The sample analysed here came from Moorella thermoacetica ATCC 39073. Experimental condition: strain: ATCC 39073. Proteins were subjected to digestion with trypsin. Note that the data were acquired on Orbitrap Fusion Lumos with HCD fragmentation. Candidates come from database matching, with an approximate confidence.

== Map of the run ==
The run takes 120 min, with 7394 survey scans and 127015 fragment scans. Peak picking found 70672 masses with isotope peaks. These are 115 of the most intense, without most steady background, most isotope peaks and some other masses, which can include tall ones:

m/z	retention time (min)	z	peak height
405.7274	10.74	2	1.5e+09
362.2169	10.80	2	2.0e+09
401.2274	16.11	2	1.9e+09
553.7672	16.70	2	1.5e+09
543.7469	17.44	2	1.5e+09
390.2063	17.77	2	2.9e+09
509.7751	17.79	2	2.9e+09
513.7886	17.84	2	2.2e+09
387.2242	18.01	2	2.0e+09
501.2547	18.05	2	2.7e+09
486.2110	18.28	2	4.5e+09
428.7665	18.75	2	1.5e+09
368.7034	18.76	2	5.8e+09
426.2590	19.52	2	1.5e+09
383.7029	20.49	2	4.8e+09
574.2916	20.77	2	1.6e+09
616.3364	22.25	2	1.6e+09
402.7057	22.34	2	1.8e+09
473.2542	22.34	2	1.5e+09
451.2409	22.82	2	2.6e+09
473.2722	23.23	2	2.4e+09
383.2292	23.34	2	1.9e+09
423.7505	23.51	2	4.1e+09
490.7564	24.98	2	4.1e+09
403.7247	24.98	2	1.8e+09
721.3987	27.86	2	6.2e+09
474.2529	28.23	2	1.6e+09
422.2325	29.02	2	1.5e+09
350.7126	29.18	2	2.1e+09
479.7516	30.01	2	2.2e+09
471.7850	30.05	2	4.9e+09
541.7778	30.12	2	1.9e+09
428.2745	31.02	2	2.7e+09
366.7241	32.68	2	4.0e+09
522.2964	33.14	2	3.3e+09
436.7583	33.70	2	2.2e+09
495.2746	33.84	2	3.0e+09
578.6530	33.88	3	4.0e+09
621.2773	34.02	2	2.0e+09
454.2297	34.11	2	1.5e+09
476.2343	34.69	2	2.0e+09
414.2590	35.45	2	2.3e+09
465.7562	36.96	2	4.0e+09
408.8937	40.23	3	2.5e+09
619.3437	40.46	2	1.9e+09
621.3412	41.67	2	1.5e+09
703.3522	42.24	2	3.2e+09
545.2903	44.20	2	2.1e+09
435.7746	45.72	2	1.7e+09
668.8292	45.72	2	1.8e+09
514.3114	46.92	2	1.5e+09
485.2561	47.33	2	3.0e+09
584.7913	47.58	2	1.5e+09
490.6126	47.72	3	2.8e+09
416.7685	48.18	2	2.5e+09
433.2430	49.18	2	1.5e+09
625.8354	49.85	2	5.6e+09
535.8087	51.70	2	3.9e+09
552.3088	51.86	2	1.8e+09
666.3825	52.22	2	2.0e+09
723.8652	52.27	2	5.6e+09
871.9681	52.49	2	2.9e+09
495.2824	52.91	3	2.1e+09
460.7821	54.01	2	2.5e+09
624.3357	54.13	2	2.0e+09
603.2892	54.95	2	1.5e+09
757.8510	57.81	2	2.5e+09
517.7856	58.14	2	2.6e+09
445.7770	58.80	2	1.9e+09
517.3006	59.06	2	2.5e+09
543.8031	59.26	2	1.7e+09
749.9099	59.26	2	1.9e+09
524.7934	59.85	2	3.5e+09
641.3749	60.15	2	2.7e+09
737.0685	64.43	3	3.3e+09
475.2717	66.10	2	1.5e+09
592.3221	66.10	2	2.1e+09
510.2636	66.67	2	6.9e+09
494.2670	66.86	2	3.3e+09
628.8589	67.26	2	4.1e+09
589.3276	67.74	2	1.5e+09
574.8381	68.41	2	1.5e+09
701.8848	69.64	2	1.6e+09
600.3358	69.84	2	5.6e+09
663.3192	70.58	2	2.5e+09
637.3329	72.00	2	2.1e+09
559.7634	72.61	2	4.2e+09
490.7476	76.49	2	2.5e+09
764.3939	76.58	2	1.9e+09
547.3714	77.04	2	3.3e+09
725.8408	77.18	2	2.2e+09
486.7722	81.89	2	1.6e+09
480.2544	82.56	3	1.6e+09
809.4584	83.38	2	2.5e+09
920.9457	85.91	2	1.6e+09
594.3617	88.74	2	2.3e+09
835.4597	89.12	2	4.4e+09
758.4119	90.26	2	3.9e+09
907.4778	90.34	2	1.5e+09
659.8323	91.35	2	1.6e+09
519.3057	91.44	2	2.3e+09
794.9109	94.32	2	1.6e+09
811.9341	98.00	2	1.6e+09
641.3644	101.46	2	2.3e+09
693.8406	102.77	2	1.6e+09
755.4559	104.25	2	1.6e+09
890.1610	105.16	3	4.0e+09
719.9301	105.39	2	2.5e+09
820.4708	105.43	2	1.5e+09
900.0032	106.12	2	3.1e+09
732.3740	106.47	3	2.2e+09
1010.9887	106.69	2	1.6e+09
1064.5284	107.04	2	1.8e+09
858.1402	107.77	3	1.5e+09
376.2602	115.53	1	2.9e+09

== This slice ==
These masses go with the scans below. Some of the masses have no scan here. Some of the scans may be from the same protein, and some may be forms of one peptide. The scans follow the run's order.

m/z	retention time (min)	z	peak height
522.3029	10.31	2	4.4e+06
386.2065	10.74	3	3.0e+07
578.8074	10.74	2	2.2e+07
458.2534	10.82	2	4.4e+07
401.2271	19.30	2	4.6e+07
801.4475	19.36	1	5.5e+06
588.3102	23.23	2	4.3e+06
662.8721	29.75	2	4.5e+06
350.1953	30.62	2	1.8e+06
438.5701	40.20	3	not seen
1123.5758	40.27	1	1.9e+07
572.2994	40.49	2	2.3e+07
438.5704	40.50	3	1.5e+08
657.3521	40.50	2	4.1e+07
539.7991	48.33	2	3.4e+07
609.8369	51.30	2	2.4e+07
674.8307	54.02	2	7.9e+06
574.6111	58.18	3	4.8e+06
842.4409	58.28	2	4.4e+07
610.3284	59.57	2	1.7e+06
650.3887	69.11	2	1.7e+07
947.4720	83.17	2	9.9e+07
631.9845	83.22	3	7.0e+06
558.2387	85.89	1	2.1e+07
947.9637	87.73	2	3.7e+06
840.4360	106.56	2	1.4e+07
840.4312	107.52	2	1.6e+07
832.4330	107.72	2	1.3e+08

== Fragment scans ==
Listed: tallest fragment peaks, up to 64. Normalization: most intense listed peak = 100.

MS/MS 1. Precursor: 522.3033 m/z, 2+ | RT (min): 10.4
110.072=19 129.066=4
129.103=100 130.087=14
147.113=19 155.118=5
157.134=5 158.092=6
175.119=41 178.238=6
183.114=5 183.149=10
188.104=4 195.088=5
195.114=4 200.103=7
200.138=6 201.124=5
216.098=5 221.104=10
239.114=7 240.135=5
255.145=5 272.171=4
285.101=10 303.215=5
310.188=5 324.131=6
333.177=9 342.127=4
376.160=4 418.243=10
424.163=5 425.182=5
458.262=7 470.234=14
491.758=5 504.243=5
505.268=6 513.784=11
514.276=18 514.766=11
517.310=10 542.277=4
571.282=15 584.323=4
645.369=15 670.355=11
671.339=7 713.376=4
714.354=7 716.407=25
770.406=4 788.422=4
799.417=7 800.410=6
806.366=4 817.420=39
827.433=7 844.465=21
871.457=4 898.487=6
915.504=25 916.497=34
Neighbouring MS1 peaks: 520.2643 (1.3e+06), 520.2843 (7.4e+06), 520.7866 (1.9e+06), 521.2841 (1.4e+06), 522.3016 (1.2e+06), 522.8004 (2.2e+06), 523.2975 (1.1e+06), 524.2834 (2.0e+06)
Peaks accounted for: 175.119 = y1+ | 418.243 = y4+ | 517.310 = y5+ | 645.369 = y6+ | 716.407 = y7+ | 844.465 = y8+ | 915.504 = y9+ | 200.138 = b2+ | 158.092 = y1-NH3+ | 827.433 = y8-NH3+ | 183.114 = b2-NH3+ | 310.188 = b3-H2O+ | 255.145 = b5-H2O++ | 513.784 = parent-NH3++
Match: KAQAQVTAAR - 99%
Source protein: ATP synthase gamma chain (atpG, O05432)

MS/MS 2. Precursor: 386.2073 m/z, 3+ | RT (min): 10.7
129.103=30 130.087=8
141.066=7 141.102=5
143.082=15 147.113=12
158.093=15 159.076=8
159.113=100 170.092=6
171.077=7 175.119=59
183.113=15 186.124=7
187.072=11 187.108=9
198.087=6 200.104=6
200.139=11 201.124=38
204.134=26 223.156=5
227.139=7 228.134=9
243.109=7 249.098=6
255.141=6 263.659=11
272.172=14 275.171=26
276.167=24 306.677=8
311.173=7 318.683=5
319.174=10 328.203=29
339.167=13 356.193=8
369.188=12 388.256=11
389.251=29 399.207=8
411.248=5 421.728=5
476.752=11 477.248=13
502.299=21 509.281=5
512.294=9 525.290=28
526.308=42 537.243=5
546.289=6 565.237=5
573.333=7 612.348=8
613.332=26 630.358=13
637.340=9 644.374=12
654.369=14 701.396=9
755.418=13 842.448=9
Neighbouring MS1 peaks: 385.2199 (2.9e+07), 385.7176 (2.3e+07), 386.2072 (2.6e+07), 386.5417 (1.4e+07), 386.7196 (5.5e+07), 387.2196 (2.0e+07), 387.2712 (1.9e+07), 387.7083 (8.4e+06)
Peaks accounted for: 175.119 = y1+ | 276.167 = y2+ | 389.251 = y3+ | 526.308 = y4+ | 263.659 = y4++ | 654.369 = y5+ | 755.418 = y6+ | 842.448 = y7+ | 421.728 = y7++ | 187.108 = b2+ | 158.093 = y1-NH3+ | 186.124 = y3-H2O++ | 509.281 = y4-NH3+ | 637.340 = y5-NH3+ | 318.683 = y5-H2O++ | 319.174 = y5-NH3++ | 476.752 = y8-H2O++ | 477.248 = y8-NH3++ | 159.113 = a2+ | 200.139 = VQ-CO internal | 228.134 = VQ internal
Match: SVQSTQHITR - 99%
Source protein: ATP synthase gamma chain (atpG, O05432)

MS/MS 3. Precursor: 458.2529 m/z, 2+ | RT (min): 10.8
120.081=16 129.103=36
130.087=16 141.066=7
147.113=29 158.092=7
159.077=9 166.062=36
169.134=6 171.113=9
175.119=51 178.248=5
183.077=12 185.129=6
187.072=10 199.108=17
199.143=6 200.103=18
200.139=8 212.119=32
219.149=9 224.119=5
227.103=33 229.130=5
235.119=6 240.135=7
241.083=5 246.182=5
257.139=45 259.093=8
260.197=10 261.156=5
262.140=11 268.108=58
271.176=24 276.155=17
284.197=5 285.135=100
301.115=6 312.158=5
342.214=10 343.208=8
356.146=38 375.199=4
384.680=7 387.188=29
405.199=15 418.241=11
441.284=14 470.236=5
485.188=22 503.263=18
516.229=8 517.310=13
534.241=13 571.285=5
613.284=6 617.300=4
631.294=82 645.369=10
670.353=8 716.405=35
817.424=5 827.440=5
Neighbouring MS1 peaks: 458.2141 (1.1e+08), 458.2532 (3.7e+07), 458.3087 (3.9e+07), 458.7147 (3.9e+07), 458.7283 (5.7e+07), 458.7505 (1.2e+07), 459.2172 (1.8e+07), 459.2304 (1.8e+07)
Relative to scan 1, the neutral mass is about 128.10 Da lighter. The peaks in common include scan 1's y1+, y4+, y5+, y6+ and y7+.
Peaks accounted for: 175.119 = y1+ | 418.241 = y4+ | 517.310 = y5+ | 645.369 = y6+ | 716.405 = y7+ | 200.103 = b2+ | 670.353 = b7+ | 158.092 = y1-NH3+ | 229.130 = y2-NH3+ | 827.440 = y8-NH3+ | 183.077 = b2-NH3+
Match: AQAQVTAAR - 99%
Source protein: ATP synthase gamma chain (atpG, O05432)

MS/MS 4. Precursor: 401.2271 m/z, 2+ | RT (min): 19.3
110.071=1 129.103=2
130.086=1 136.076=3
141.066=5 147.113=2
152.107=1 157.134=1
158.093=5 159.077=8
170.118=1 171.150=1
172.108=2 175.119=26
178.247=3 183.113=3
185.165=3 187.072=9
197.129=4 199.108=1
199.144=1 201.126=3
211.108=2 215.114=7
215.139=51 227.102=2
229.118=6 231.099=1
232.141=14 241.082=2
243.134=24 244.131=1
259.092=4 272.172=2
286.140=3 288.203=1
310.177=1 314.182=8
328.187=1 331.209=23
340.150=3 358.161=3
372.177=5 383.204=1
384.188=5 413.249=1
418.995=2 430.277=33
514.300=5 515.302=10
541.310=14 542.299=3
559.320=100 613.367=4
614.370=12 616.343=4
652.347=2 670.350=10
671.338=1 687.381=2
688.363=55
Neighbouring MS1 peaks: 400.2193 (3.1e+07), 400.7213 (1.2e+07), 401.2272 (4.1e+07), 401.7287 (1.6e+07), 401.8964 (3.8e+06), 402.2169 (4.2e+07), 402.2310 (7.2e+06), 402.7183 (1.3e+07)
Peaks accounted for: 175.119 = y1+ | 232.141 = y2+ | 331.209 = y3+ | 430.277 = y4+ | 559.320 = y5+ | 688.363 = y6+ | 243.134 = b2+ | 372.177 = b3+ | 158.093 = y1-NH3+ | 215.114 = y2-NH3+ | 314.182 = y3-NH3+ | 413.249 = y4-NH3+ | 541.310 = y5-H2O+ | 542.299 = y5-NH3+ | 670.350 = y6-H2O+ | 671.338 = y6-NH3+ | 215.139 = a2+ | 171.150 = VV-CO internal | 199.144 = VV internal | 201.126 = EV-CO internal | 211.108 = EV-H2O internal | 229.118 = EV internal | 231.099 = EE-CO internal | 241.082 = EE-H2O internal | 259.092 = EE internal | 310.177 = EVV-H2O internal | 328.187 = EVV internal | 340.150 = EEV-H2O internal | 358.161 = EEV internal
Match: LEEVVGR - 99%
Source protein: ATP synthase gamma chain (atpG, O05432)

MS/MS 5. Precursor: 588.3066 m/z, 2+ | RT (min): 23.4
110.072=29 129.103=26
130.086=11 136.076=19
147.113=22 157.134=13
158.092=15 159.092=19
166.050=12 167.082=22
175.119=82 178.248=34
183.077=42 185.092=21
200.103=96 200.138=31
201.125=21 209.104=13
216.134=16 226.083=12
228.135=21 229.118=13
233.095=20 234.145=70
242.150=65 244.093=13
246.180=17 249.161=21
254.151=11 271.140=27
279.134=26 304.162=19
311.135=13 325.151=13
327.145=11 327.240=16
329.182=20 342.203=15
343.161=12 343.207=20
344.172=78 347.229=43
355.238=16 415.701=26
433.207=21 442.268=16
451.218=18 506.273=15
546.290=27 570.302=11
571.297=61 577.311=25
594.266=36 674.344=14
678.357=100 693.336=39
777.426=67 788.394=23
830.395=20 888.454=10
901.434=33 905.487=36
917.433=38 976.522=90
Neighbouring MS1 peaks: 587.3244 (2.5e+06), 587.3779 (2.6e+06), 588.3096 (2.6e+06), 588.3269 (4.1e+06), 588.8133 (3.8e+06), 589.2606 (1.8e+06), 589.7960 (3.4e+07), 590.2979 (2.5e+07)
Relative to scan 3, this peptide measures about 260.11 Da heavier. Shared peaks include that scan's b2+. Moved by the same mass: scan 3's y4+ to 678.357 (y6+ here), y5+ to 777.426 (y7+ here), y6+ to 905.487 (y8+ here), y7+ to 976.522 (y9+ here).
Peaks accounted for: 279.134 = y2+ | 506.273 = y4+ | 577.311 = y5+ | 678.357 = y6+ | 777.426 = y7+ | 905.487 = y8+ | 976.522 = y9+ | 200.103 = b2+ | 271.140 = b3+ | 888.454 = y8-NH3+ | 183.077 = b2-NH3+ | 329.182 = QVT internal | 136.076 = immonium Y
Match: AQAQVTAARPY - 90%
Source protein: ATP synthase gamma chain (atpG, O05432)

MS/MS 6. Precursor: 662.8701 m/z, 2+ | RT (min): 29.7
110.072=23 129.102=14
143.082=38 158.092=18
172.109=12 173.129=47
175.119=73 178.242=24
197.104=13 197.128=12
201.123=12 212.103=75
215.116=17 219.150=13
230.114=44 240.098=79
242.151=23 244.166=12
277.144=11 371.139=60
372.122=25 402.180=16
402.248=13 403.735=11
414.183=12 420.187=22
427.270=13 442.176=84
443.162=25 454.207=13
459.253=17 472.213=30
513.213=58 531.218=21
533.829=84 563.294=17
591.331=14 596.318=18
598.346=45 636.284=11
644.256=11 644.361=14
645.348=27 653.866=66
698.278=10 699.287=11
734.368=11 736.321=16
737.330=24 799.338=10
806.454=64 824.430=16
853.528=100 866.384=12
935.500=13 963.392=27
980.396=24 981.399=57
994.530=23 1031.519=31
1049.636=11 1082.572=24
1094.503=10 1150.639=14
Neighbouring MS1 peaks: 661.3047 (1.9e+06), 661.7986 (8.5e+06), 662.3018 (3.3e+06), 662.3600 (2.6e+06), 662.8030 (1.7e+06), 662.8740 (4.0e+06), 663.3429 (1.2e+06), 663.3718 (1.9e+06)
Peaks accounted for: 175.119 = y1+ | 402.248 = y4+ | 853.528 = y9+ | 427.270 = y9++ | 533.829 = y11++ | 598.346 = y12++ | 472.213 = b4+ | 824.430 = b8+ | 994.530 = b10+ | 1150.639 = b12+ | 158.092 = y1-NH3+ | 215.116 = y2-NH3+ | 1049.636 = y11-NH3+ | 454.207 = b4-H2O+ | 653.866 = parent-H2O++
Match: EEGRPAALVAVGR - 99%
Source protein: ATP synthase gamma chain (atpG, O05432)

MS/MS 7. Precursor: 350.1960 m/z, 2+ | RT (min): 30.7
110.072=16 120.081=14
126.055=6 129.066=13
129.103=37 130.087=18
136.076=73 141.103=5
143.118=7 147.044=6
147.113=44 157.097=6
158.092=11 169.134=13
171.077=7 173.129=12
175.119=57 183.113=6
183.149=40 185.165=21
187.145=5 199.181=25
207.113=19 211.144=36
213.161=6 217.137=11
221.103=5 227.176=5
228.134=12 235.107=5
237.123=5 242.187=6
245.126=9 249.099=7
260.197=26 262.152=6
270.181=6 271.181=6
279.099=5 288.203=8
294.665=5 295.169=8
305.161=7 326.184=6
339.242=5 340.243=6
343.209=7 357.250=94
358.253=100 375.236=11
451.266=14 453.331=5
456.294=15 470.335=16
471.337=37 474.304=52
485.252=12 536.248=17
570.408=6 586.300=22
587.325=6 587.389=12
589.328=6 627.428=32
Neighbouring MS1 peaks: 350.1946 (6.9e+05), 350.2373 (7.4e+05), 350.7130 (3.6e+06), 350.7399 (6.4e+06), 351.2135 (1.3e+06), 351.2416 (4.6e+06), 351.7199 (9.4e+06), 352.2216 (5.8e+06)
Peaks accounted for: no ion series assigned
Match: none found

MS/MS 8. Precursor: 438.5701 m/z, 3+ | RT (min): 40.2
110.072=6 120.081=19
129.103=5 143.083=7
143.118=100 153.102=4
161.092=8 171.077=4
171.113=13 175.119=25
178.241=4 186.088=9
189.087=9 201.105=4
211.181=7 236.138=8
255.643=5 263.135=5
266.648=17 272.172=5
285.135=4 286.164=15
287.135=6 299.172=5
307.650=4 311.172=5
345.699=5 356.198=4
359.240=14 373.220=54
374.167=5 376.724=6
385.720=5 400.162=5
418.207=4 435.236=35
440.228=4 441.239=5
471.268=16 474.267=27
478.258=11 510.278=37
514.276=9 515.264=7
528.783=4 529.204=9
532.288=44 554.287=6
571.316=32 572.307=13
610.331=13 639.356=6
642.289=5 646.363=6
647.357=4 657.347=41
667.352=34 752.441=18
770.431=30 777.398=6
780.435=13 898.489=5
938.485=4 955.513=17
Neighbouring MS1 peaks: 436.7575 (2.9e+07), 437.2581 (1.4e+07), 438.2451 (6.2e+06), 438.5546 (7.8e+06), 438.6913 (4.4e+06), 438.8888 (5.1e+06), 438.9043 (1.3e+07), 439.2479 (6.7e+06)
Peaks accounted for: 175.119 = y1+ | 373.220 = y3+ | 510.278 = y4+ | 255.643 = y4++ | 770.431 = y6+ | 385.720 = y6++ | 898.489 = y7+ | 955.513 = y8+ | 478.258 = y8++ | 528.783 = y9++ | 171.113 = b2+ | 441.239 = y7-NH3++ | 938.485 = y8-NH3+ | 153.102 = b2-H2O+ | 143.118 = a2+ | 657.347 = parent++ | 161.092 = ST-CO internal | 171.077 = ST-H2O internal | 186.088 = GQ internal | 189.087 = ST internal | 285.135 = FH internal | 287.135 = TGQ internal | 299.172 = GQL internal | 374.167 = STGQ internal | 110.072 = immonium H | 120.081 = immonium F
Match: GISTGQLFHPTR - 99%
Source protein: Glutamate--tRNA ligase (gltX, Q2RJE3)
Looks chimeric with: FDHELTPDALR, 3+, precursor 438.55. Ions: 359.240 = y3+ | 400.162 = b3+ | 474.267 = y4+ | 529.204 = b4+ | 571.316 = y5+ | 642.289 = b5+

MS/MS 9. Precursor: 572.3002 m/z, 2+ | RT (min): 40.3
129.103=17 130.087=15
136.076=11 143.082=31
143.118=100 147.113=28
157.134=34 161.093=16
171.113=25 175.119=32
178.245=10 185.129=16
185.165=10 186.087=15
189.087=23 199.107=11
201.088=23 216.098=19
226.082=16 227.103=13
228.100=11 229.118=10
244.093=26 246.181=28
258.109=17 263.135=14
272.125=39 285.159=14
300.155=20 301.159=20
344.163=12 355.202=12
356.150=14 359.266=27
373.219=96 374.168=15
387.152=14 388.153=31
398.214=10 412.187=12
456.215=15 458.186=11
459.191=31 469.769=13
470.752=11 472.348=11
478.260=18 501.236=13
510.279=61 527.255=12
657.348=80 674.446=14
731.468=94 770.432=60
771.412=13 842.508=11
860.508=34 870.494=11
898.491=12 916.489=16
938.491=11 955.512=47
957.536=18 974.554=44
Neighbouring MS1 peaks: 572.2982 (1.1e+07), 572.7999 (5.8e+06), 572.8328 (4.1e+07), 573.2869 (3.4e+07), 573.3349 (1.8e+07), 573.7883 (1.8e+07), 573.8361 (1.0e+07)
Against scan 8, this peptide measures about 170.10 Da lighter. The peaks in common include scan 8's y1+, y3+, y4+, y6+, y7+, y8+ and y8++.
Peaks accounted for: 175.119 = y1+ | 373.219 = y3+ | 510.279 = y4+ | 657.348 = y5+ | 770.432 = y6+ | 898.491 = y7+ | 955.512 = y8+ | 478.260 = y8++ | 189.087 = b2+ | 374.168 = b4+ | 938.491 = y8-NH3+ | 228.100 = b3-H2O+ | 161.093 = a2+
Match: STGQLFHPTR - 99%
Source protein: Glutamate--tRNA ligase (gltX, Q2RJE3)

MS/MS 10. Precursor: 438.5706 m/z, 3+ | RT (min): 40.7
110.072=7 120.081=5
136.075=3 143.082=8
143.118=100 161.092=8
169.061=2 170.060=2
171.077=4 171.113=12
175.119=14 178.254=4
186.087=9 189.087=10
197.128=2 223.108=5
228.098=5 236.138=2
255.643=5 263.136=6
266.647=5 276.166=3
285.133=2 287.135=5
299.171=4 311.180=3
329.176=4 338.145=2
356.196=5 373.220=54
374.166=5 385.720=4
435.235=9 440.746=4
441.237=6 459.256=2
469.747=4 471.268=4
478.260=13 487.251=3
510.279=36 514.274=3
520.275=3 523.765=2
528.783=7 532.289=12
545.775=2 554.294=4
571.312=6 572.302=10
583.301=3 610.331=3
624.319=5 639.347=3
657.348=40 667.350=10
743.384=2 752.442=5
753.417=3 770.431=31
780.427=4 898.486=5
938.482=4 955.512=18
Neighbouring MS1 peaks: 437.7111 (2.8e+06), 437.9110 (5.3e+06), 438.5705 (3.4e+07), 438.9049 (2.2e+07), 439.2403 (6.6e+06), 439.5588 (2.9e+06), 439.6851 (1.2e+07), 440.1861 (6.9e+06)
Same precursor as scan 8. The peaks in common include scan 8's y4+, y4++, y6+, y6++, y7+, y8+, y8++ and y9++.
Peaks accounted for: 175.119 = y1+ | 276.166 = y2+ | 373.220 = y3+ | 510.279 = y4+ | 255.643 = y4++ | 329.176 = y5++ | 770.431 = y6+ | 385.720 = y6++ | 898.486 = y7+ | 955.512 = y8+ | 478.260 = y8++ | 528.783 = y9++ | 572.302 = y10++ | 171.113 = b2+ | 356.196 = y3-NH3+ | 440.746 = y7-H2O++ | 441.237 = y7-NH3++ | 938.482 = y8-NH3+ | 469.747 = y8-NH3++ | 520.275 = y9-NH3++ | 639.347 = b7-H2O+ | 143.118 = a2+ | 657.348 = parent++ | 161.092 = ST-CO internal | 171.077 = ST-H2O internal | 186.087 = GQ internal | 189.087 = ST internal | 285.133 = FH internal | 287.135 = TGQ internal | 299.171 = GQL internal | 374.166 = STGQ internal | 110.072 = immonium H | 120.081 = immonium F
Match: GISTGQLFHPTR - 99%
Source protein: Glutamate--tRNA ligase (gltX, Q2RJE3)
Looks chimeric with: GLARPDGLPPYR, 3+, precursor 437.91. Ions: 435.235 = y3+ | 532.289 = y4+ | 610.331 = b6+ | 667.350 = b7+

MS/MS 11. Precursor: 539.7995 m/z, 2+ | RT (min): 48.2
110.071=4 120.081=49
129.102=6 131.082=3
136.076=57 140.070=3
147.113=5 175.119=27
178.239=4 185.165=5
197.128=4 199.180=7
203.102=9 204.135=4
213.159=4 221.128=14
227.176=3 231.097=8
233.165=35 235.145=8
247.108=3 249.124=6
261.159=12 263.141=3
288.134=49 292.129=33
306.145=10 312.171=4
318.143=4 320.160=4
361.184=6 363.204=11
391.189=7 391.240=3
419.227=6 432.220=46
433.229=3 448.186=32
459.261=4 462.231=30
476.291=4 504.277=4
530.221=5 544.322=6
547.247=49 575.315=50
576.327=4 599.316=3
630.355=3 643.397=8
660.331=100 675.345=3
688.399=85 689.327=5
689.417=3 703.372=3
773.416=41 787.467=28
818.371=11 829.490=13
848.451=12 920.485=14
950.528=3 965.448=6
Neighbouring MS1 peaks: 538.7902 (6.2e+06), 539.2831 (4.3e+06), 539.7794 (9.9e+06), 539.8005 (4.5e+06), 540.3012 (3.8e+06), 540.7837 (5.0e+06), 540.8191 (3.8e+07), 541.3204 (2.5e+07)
Peaks accounted for: 175.119 = y1+ | 361.184 = y3+ | 462.231 = y4+ | 575.315 = y5+ | 688.399 = y6+ | 787.467 = y7+ | 950.528 = y8+ | 292.129 = b3+ | 504.277 = b5+ | 320.160 = GYV internal | 136.076 = immonium Y
Match: AGYVLITADR - 99%
Source protein: ATP synthase gamma chain (atpG, O05432)

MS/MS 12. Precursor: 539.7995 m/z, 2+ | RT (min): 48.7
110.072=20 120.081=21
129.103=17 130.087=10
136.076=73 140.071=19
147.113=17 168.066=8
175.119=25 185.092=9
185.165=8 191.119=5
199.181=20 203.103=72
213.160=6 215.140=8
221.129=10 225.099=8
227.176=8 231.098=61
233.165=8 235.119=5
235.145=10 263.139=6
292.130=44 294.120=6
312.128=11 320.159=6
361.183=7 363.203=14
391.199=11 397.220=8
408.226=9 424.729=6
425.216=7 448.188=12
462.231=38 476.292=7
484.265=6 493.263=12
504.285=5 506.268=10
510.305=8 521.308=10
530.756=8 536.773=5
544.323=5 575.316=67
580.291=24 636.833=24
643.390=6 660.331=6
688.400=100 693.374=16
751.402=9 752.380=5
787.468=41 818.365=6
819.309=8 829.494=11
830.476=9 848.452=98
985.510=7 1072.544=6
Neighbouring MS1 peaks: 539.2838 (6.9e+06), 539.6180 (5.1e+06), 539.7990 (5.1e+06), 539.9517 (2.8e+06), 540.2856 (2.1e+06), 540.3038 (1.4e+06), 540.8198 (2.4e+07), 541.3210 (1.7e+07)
The same precursor as scan 11. The peaks in common include scan 11's b3+, b5+, y1+, y3+, y4+, y5+, y6+ and y7+.
Peaks accounted for: 175.119 = y1+ | 361.183 = y3+ | 462.231 = y4+ | 575.316 = y5+ | 688.400 = y6+ | 787.468 = y7+ | 292.130 = b3+ | 391.199 = b4+ | 504.285 = b5+ | 363.203 = a4+ | 320.159 = GYV internal | 136.076 = immonium Y
Match: AGYVLITADR - 99%
Source protein: ATP synthase gamma chain (atpG, O05432)
Looks chimeric with: TEIISSHPTELGGFK, 3+, precursor 539.28. Ions: 147.113 = y1+ | 231.098 = b2+ | 408.226 = y4+ | 521.308 = y5+ | 751.402 = y7+ | 848.452 = y8+ | 985.510 = y9+ | 1072.544 = y10+

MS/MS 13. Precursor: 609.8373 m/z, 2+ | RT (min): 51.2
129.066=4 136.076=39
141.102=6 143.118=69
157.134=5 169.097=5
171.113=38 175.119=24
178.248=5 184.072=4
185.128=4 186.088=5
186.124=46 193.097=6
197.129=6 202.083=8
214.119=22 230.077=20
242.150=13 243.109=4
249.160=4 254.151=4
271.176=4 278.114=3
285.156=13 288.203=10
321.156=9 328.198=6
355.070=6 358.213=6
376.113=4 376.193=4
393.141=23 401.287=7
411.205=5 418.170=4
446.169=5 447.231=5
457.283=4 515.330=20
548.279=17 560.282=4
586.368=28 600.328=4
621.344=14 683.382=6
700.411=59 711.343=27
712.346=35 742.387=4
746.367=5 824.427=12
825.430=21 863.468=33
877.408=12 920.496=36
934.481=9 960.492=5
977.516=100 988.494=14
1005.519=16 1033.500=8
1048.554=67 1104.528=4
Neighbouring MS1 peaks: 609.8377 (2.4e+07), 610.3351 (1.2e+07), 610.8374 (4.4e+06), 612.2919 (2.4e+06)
Peaks accounted for: 175.119 = y1+ | 288.203 = y2+ | 401.287 = y3+ | 515.330 = y4+ | 586.368 = y5+ | 700.411 = y6+ | 863.468 = y7+ | 920.496 = y8+ | 977.516 = y9+ | 1048.554 = y10+ | 171.113 = b2+ | 242.150 = b3+ | 271.176 = y2-NH3+ | 683.382 = y6-NH3+ | 960.492 = y9-NH3+ | 143.118 = a2+ | 129.066 = AG internal | 157.134 = LA-CO internal | 185.128 = LA internal | 186.088 = NA internal | 278.114 = YN internal | 136.076 = immonium Y
Match: GLAGGYNANLIR - 90%
Source protein: ATP synthase gamma chain (atpG, O05432)

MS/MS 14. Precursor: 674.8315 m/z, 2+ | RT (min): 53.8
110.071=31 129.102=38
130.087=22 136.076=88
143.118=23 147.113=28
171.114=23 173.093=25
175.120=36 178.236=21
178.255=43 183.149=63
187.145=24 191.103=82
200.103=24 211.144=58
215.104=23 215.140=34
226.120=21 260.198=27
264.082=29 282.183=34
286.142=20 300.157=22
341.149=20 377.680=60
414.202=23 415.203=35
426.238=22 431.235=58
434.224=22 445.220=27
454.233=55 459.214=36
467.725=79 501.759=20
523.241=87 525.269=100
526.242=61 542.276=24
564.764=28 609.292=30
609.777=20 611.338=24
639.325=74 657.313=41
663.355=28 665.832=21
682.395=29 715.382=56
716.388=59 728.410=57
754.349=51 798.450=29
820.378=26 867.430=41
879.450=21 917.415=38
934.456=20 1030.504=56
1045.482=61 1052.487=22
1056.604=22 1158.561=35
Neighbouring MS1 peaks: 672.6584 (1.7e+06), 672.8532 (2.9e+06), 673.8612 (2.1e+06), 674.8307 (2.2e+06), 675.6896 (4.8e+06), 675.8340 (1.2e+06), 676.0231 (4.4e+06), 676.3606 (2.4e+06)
Peaks accounted for: no ion series assigned
Match: no confident match

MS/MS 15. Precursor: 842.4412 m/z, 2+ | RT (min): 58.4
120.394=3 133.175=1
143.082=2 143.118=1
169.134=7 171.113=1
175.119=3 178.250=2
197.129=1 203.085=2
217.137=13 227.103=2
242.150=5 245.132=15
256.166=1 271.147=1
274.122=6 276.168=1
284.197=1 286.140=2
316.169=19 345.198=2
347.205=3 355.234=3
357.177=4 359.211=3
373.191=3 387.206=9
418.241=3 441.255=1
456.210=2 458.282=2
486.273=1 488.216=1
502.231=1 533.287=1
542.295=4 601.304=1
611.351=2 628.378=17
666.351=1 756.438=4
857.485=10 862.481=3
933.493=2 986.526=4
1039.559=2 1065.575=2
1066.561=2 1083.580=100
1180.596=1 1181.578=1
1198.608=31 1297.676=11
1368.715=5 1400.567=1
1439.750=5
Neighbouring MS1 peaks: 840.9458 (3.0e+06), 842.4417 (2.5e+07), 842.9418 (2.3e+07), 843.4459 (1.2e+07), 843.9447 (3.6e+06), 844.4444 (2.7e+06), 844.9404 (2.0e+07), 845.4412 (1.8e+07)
Peaks accounted for: 175.119 = y1+ | 276.168 = y2+ | 347.205 = y3+ | 418.241 = y4+ | 628.378 = y6+ | 756.438 = y7+ | 857.485 = y8+ | 986.526 = y9+ | 1083.580 = y10+ | 542.295 = y10++ | 1198.608 = y11+ | 1297.676 = y12+ | 1368.715 = y13+ | 1439.750 = y14+ | 245.132 = b2+ | 316.169 = b3+ | 387.206 = b4+ | 486.273 = b5+ | 601.304 = b6+ | 611.351 = y6-NH3+ | 1065.575 = y10-H2O+ | 1066.561 = y10-NH3+ | 533.287 = y10-H2O++ | 1180.596 = y11-H2O+ | 1181.578 = y11-NH3+ | 217.137 = a2+ | 359.211 = a4+ | 458.282 = a5+ | 143.082 = AA internal | 143.118 = AV-CO internal | 171.113 = AV internal | 203.085 = MA internal | 227.103 = PE internal | 242.150 = AAV internal | 256.166 = LAA internal | 274.122 = MAA internal | 286.140 = AVD internal | 357.177 = AAVD internal | 373.191 = MAAV internal | 456.210 = PETQ internal | 666.351 = PETQPL internal
Match: LMAAVDPETQPLAATR - 99%
Source protein: ATP synthase gamma chain (atpG, O05432)

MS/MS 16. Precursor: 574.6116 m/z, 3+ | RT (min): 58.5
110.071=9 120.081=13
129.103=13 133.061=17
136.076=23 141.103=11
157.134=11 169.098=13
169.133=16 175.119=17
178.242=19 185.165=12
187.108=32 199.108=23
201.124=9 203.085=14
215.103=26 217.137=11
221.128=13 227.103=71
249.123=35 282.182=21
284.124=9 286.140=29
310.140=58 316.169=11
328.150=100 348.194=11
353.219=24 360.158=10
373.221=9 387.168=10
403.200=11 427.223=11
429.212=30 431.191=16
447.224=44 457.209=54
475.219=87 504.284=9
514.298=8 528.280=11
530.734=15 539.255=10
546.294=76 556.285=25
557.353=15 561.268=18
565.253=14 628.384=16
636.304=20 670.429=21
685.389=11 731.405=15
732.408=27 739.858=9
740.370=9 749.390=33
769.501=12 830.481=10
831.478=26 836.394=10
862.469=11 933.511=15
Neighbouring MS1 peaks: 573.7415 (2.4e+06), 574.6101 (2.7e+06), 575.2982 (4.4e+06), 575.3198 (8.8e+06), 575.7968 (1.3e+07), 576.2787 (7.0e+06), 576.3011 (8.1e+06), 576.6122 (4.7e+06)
Peaks accounted for: 175.119 = y1+ | 628.384 = y6+ | 561.268 = y10++ | 316.169 = b3+ | 514.298 = y5-NH3+ | 217.137 = a2+
Match: LMAAVDPETQPLAATR with a calcium ion in place of two protons (+37.947 Da); the site is not settled - 35%
Source protein: ATP synthase gamma chain (atpG, O05432), if the peptide is right

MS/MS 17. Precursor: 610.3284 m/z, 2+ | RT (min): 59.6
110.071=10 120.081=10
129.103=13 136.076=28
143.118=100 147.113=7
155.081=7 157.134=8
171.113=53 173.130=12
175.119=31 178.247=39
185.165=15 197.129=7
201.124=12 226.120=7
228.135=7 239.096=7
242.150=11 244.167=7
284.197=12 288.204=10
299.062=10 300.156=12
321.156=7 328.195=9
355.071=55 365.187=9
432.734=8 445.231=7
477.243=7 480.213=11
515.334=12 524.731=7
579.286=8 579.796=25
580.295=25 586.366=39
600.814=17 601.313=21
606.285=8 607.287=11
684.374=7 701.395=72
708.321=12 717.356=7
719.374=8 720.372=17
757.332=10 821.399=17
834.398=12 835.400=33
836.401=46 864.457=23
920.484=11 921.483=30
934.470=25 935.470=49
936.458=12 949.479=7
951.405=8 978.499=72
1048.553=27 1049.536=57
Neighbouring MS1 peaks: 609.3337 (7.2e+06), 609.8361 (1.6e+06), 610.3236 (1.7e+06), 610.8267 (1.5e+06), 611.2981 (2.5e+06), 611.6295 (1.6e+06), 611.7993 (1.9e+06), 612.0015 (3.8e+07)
Compared with scan 13, the neutral mass is about 0.98 Da heavier. Recurring here: scan 13's b2+, b3+, y1+, y2+, y4+ and y5+. Shifted by that mass: scan 13's y6+ to 701.395, y7+ to 864.457, y8+ to 921.483, y9+ to 978.499, y10+ to 1049.536.
Peaks accounted for: 175.119 = y1+ | 288.204 = y2+ | 515.334 = y4+ | 586.366 = y5+ | 701.395 = y6+ | 864.457 = y7+ | 432.734 = y7++ | 921.483 = y8+ | 978.499 = y9+ | 1049.536 = y10+ | 171.113 = b2+ | 242.150 = b3+ | 684.374 = y6-NH3+ | 143.118 = a2+ | 601.313 = parent-H2O++ | 228.135 = NL internal | 136.076 = immonium Y
Match: GLAGGYN(deam)ANLIR - 99%
Source protein: ATP synthase gamma chain (atpG, O05432)

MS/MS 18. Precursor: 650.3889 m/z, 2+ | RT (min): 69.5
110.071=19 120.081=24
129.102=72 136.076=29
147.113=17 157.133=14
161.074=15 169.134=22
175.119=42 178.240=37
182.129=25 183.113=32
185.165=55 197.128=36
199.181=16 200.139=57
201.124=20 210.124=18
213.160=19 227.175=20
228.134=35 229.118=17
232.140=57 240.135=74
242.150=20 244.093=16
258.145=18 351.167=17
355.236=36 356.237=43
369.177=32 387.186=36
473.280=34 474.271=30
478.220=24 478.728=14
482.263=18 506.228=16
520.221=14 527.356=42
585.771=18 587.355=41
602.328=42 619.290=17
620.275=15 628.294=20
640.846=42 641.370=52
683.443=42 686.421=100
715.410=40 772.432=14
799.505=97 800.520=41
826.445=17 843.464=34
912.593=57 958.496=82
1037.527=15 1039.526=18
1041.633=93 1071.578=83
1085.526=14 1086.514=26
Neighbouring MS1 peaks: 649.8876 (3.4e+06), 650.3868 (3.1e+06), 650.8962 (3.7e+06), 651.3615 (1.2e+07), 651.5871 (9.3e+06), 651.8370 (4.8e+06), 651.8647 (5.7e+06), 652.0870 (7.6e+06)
Peaks accounted for: no ion series assigned
Match: no reliable match
Some peaks fit a peptide that may have been co-isolated: EKEIIVLLEGR, 2+, precursor 649.89. Ions: 175.119 = y1+ | 232.140 = y2+ | 258.145 = b2+ | 387.186 = b3+ | 587.355 = y5+ | 686.421 = y6+ | 799.505 = y7+ | 912.593 = y8+ | 1041.633 = y9+

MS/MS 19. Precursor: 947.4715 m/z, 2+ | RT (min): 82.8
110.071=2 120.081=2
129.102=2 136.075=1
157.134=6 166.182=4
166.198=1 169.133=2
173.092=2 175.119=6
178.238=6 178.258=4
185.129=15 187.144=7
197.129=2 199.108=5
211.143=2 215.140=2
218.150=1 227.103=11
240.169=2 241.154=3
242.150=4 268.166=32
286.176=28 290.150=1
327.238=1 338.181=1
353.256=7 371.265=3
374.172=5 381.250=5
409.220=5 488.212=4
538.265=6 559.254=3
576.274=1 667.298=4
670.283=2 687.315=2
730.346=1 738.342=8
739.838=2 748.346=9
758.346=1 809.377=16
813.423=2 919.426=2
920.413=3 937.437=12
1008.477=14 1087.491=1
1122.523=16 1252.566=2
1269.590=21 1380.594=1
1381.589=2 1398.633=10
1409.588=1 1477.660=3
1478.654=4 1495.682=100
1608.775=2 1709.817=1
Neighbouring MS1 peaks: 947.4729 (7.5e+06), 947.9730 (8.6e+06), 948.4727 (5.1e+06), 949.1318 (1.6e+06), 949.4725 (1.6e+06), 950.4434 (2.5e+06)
Peaks accounted for: 175.119 = y1+ | 338.181 = y2+ | 409.220 = y3+ | 538.265 = y4+ | 667.298 = y5+ | 738.342 = y6+ | 809.377 = y7+ | 937.437 = y8+ | 1008.477 = y9+ | 1122.523 = y10+ | 1269.590 = y11+ | 1398.633 = y12+ | 1495.682 = y13+ | 748.346 = y13++ | 1608.775 = y14+ | 1709.817 = y15+ | 185.129 = b2+ | 286.176 = b3+ | 919.426 = y8-H2O+ | 920.413 = y8-NH3+ | 1252.566 = y11-NH3+ | 1381.589 = y12-NH3+ | 1477.660 = y13-H2O+ | 1478.654 = y13-NH3+ | 739.838 = y13-NH3++ | 268.166 = b3-H2O+ | 381.250 = b4-H2O+ | 157.134 = a2+ | 173.092 = AT internal | 187.144 = TL-CO internal | 197.129 = TL-H2O internal | 199.108 = PE-CO internal | 211.143 = LP internal | 215.140 = TL internal | 227.103 = PE internal | 374.172 = PEF internal | 488.212 = PEFN internal | 559.254 = PEFNA internal | 687.315 = PEFNAQ internal | 120.081 = immonium F | 136.075 = immonium Y
Match: LATLPEFNAQAAEEAYR - 99%
Source protein: Glutamate--tRNA ligase (gltX, Q2RJE3)

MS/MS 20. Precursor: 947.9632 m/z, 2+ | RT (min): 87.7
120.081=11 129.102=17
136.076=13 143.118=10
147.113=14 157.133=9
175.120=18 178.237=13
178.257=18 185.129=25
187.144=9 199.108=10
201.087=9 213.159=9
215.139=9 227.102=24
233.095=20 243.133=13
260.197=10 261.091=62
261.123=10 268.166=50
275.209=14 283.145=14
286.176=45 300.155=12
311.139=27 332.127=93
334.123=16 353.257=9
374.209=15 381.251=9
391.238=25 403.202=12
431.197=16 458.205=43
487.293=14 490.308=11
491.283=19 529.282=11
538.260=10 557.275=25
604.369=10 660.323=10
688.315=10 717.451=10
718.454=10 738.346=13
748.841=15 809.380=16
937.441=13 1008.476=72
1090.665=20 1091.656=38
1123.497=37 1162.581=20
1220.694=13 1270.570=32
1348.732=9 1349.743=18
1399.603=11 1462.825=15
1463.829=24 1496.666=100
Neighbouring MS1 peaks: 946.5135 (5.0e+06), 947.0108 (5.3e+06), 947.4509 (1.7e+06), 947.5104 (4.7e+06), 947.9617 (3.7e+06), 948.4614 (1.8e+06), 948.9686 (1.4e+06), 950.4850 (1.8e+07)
Against scan 19, this peptide measures about 0.98 Da heavier. The peaks in common include that scan's b2+, b3+, y1+, y4+, y6+, y7+, y8+ and y9+. Shifted by that mass, divided by the ion's charge: scan 19's y10+ to 1123.497, y11+ to 1270.570, y12+ to 1399.603, y13+ to 1496.666, y13++ to 748.841.
Peaks accounted for: 175.120 = y1+ | 538.260 = y4+ | 738.346 = y6+ | 809.380 = y7+ | 937.441 = y8+ | 1008.476 = y9+ | 1123.497 = y10+ | 1270.570 = y11+ | 1399.603 = y12+ | 1496.666 = y13+ | 748.841 = y13++ | 185.129 = b2+ | 286.176 = b3+ | 268.166 = b3-H2O+ | 381.251 = b4-H2O+ | 157.133 = a2+ | 120.081 = immonium F | 136.076 = immonium Y
Match: LATLPEFN(deam)AQAAEEAYR - 99%
Source protein: Glutamate--tRNA ligase (gltX, Q2RJE3)

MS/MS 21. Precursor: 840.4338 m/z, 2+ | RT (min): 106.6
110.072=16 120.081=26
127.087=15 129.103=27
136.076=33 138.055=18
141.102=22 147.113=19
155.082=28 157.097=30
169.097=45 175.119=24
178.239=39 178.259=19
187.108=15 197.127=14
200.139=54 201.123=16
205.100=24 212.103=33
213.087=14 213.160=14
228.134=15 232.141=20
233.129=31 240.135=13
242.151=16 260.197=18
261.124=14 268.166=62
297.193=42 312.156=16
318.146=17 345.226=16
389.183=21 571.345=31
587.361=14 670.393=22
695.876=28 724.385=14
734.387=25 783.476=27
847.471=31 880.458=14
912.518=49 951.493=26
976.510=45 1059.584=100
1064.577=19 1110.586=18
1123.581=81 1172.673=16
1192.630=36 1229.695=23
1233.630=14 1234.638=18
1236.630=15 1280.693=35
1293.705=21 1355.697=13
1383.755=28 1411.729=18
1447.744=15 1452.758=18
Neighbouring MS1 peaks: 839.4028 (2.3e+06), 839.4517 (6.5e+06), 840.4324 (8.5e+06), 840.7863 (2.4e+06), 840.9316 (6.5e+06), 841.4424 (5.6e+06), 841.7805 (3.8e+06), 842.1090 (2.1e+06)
Peaks accounted for: 175.119 = y1+ | 232.141 = y2+ | 345.226 = y3+ | 734.387 = y6+ | 847.471 = y7+ | 976.510 = y8+ | 1123.581 = y9+ | 1293.705 = y11+ | 695.876 = y12++ | 724.385 = y13++ | 670.393 = y6-CH4SO+ | 783.476 = y7-CH4SO+ | 912.518 = y8-CH4SO+ | 1059.584 = y9-CH4SO+ | 1172.673 = y10-CH4SO+ | 1229.695 = y11-CH4SO+ | 205.100 = a2+ | 212.103 = GPG internal | 268.166 = PGL internal | 120.081 = immonium F
Match: TMGPGLFEIM(ox)ELLGR - 90%
Source protein: Glutamate--tRNA ligase (gltX, Q2RJE3)
Looks chimeric with: NIPYGAIAFWTLADK, 2+, precursor 840.44. Ions: 147.113 = y1+ | 228.134 = b2+ | 880.458 = y7+ | 951.493 = y8+ | 1064.577 = y9+ | 1355.697 = y12+ | 1452.758 = y13+

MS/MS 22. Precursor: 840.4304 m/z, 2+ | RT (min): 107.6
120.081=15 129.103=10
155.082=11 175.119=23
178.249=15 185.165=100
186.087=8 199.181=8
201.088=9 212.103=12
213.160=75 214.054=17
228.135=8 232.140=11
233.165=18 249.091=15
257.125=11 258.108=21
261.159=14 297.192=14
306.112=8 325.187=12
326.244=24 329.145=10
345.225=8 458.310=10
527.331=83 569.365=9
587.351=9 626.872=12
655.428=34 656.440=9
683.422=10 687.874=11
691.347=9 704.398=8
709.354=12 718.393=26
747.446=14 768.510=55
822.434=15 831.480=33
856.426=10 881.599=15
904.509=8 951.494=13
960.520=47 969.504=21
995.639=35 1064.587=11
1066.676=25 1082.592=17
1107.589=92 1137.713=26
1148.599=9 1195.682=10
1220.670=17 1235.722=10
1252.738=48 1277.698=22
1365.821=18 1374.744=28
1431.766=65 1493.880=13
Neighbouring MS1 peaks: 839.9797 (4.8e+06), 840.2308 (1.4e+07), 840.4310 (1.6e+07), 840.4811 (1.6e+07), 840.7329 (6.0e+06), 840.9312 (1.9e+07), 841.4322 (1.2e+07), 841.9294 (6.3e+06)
The same precursor as scan 21. A modification may sit on another residue here, which would move the fragments between the two sites. Shared peaks include that scan's y1+, y2+ and y3+.
Peaks accounted for: 175.119 = y1+ | 232.140 = y2+ | 345.225 = y3+ | 458.310 = y4+ | 587.351 = y5+ | 718.393 = y6+ | 831.480 = y7+ | 960.520 = y8+ | 1107.589 = y9+ | 1220.670 = y10+ | 1277.698 = y11+ | 1374.744 = y12+ | 687.874 = y12++ | 1431.766 = y13+ | 249.091 = b2+ | 306.112 = b3+ | 212.103 = GPG internal | 325.187 = GPGL internal | 120.081 = immonium F
Match: TM(ox)GPGLFEIMELLGR - 99%
Source protein: Glutamate--tRNA ligase (gltX, Q2RJE3)

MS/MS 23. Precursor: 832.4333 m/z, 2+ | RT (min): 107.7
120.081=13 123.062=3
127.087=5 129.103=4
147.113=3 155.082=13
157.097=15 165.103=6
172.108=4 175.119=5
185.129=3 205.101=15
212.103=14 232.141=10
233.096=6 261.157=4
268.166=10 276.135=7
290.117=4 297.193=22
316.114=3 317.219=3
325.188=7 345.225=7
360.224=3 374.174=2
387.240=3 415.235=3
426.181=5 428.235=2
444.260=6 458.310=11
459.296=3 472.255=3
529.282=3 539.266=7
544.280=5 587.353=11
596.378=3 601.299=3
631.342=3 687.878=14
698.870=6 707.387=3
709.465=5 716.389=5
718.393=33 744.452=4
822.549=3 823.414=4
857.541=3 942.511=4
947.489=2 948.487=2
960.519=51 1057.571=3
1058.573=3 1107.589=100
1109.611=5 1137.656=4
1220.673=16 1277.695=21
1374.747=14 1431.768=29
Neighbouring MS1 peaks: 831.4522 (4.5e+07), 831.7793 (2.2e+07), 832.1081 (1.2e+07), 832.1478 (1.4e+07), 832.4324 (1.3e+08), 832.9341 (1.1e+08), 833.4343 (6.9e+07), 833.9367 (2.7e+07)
Relative to scan 22, the neutral mass is about 15.99 Da lighter. Shared peaks include scan 22's y6+, y8+, y9+, y10+, y11+, y12+, y12++ and y13+. Shifted by that mass: scan 22's b2+ to 233.096, b3+ to 290.117.
Peaks accounted for: 175.119 = y1+ | 232.141 = y2+ | 345.225 = y3+ | 458.310 = y4+ | 587.353 = y5+ | 718.393 = y6+ | 960.519 = y8+ | 1107.589 = y9+ | 1220.673 = y10+ | 1277.695 = y11+ | 1374.747 = y12+ | 687.878 = y12++ | 1431.768 = y13+ | 716.389 = y13++ | 233.096 = b2+ | 290.117 = b3+ | 942.511 = y8-H2O+ | 472.255 = y8-NH3++ | 707.387 = y13-H2O++ | 426.181 = b5-H2O+ | 539.266 = b6-H2O+ | 205.101 = a2+ | 127.087 = GP-CO internal | 155.082 = GP internal | 212.103 = GPG internal | 268.166 = PGL internal | 325.188 = GPGL internal | 374.174 = EIM internal | 415.235 = PGLF internal | 544.280 = PGLFE internal | 120.081 = immonium F
Match: TMGPGLFEIMELLGR - 99%
Source protein: Glutamate--tRNA ligase (gltX, Q2RJE3)
Looks chimeric with: TGKPLVIIAEDIEGEALATLVVNK, 3+, precursor 831.81. Ions: 147.113 = y1+ | 261.157 = y2+ | 360.224 = y3+ | 459.296 = y4+ | 596.378 = b6+ | 709.465 = b7+ | 822.549 = b8+ | 1137.656 = b11+

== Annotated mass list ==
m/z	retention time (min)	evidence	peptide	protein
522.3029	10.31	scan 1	KAQAQVTAAR	atpG
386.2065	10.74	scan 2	SVQSTQHITR	atpG
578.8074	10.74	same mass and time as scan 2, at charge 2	SVQSTQHITR	atpG
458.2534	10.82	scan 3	AQAQVTAAR	atpG
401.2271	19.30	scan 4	LEEVVGR	atpG
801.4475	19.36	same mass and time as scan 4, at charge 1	LEEVVGR	atpG
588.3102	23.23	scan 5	AQAQVTAARPY	atpG
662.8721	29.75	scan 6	EEGRPAALVAVGR	atpG
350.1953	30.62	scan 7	not assigned	-
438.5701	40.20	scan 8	GISTGQLFHPTR	gltX
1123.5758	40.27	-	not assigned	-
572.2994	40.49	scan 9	STGQLFHPTR	gltX
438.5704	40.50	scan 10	GISTGQLFHPTR	gltX
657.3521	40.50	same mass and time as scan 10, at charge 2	GISTGQLFHPTR	gltX
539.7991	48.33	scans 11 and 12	AGYVLITADR	atpG
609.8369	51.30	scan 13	GLAGGYNANLIR	atpG
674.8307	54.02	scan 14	not assigned	-
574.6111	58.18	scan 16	LMAAVDPETQPLAATR with a calcium ion in place of two protons (+37.947 Da) (unlocalised) (only a guess)	atpG, if the peptide is right
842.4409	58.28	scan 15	LMAAVDPETQPLAATR	atpG
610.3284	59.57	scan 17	GLAGGYN(deam)ANLIR	atpG
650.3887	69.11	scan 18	not assigned	-
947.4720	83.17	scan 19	LATLPEFNAQAAEEAYR	gltX
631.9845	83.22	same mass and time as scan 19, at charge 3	LATLPEFNAQAAEEAYR	gltX
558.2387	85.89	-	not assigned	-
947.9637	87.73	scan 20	LATLPEFN(deam)AQAAEEAYR	gltX
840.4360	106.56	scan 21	TMGPGLFEIM(ox)ELLGR	gltX
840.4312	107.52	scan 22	TM(ox)GPGLFEIMELLGR	gltX
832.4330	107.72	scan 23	TMGPGLFEIMELLGR	gltX

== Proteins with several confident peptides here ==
- Scans 1, 2, 3, 4, 5, 6, 11, 12, 13, 15 and 17: 9 peptides of ATP synthase gamma chain (atpG, O05432). These scans cover residues 13-22, 34-45, 49-71, 76-97 and 105-117 of its 282 residues. Scan 16 may belong here too.
- Scans 8, 9, 10, 19, 20, 21, 22 and 23: 4 peptides of Glutamate--tRNA ligase (gltX, Q2RJE3). These scans cover residues 416-432, 439-450 and 457-471 of its 490 residues.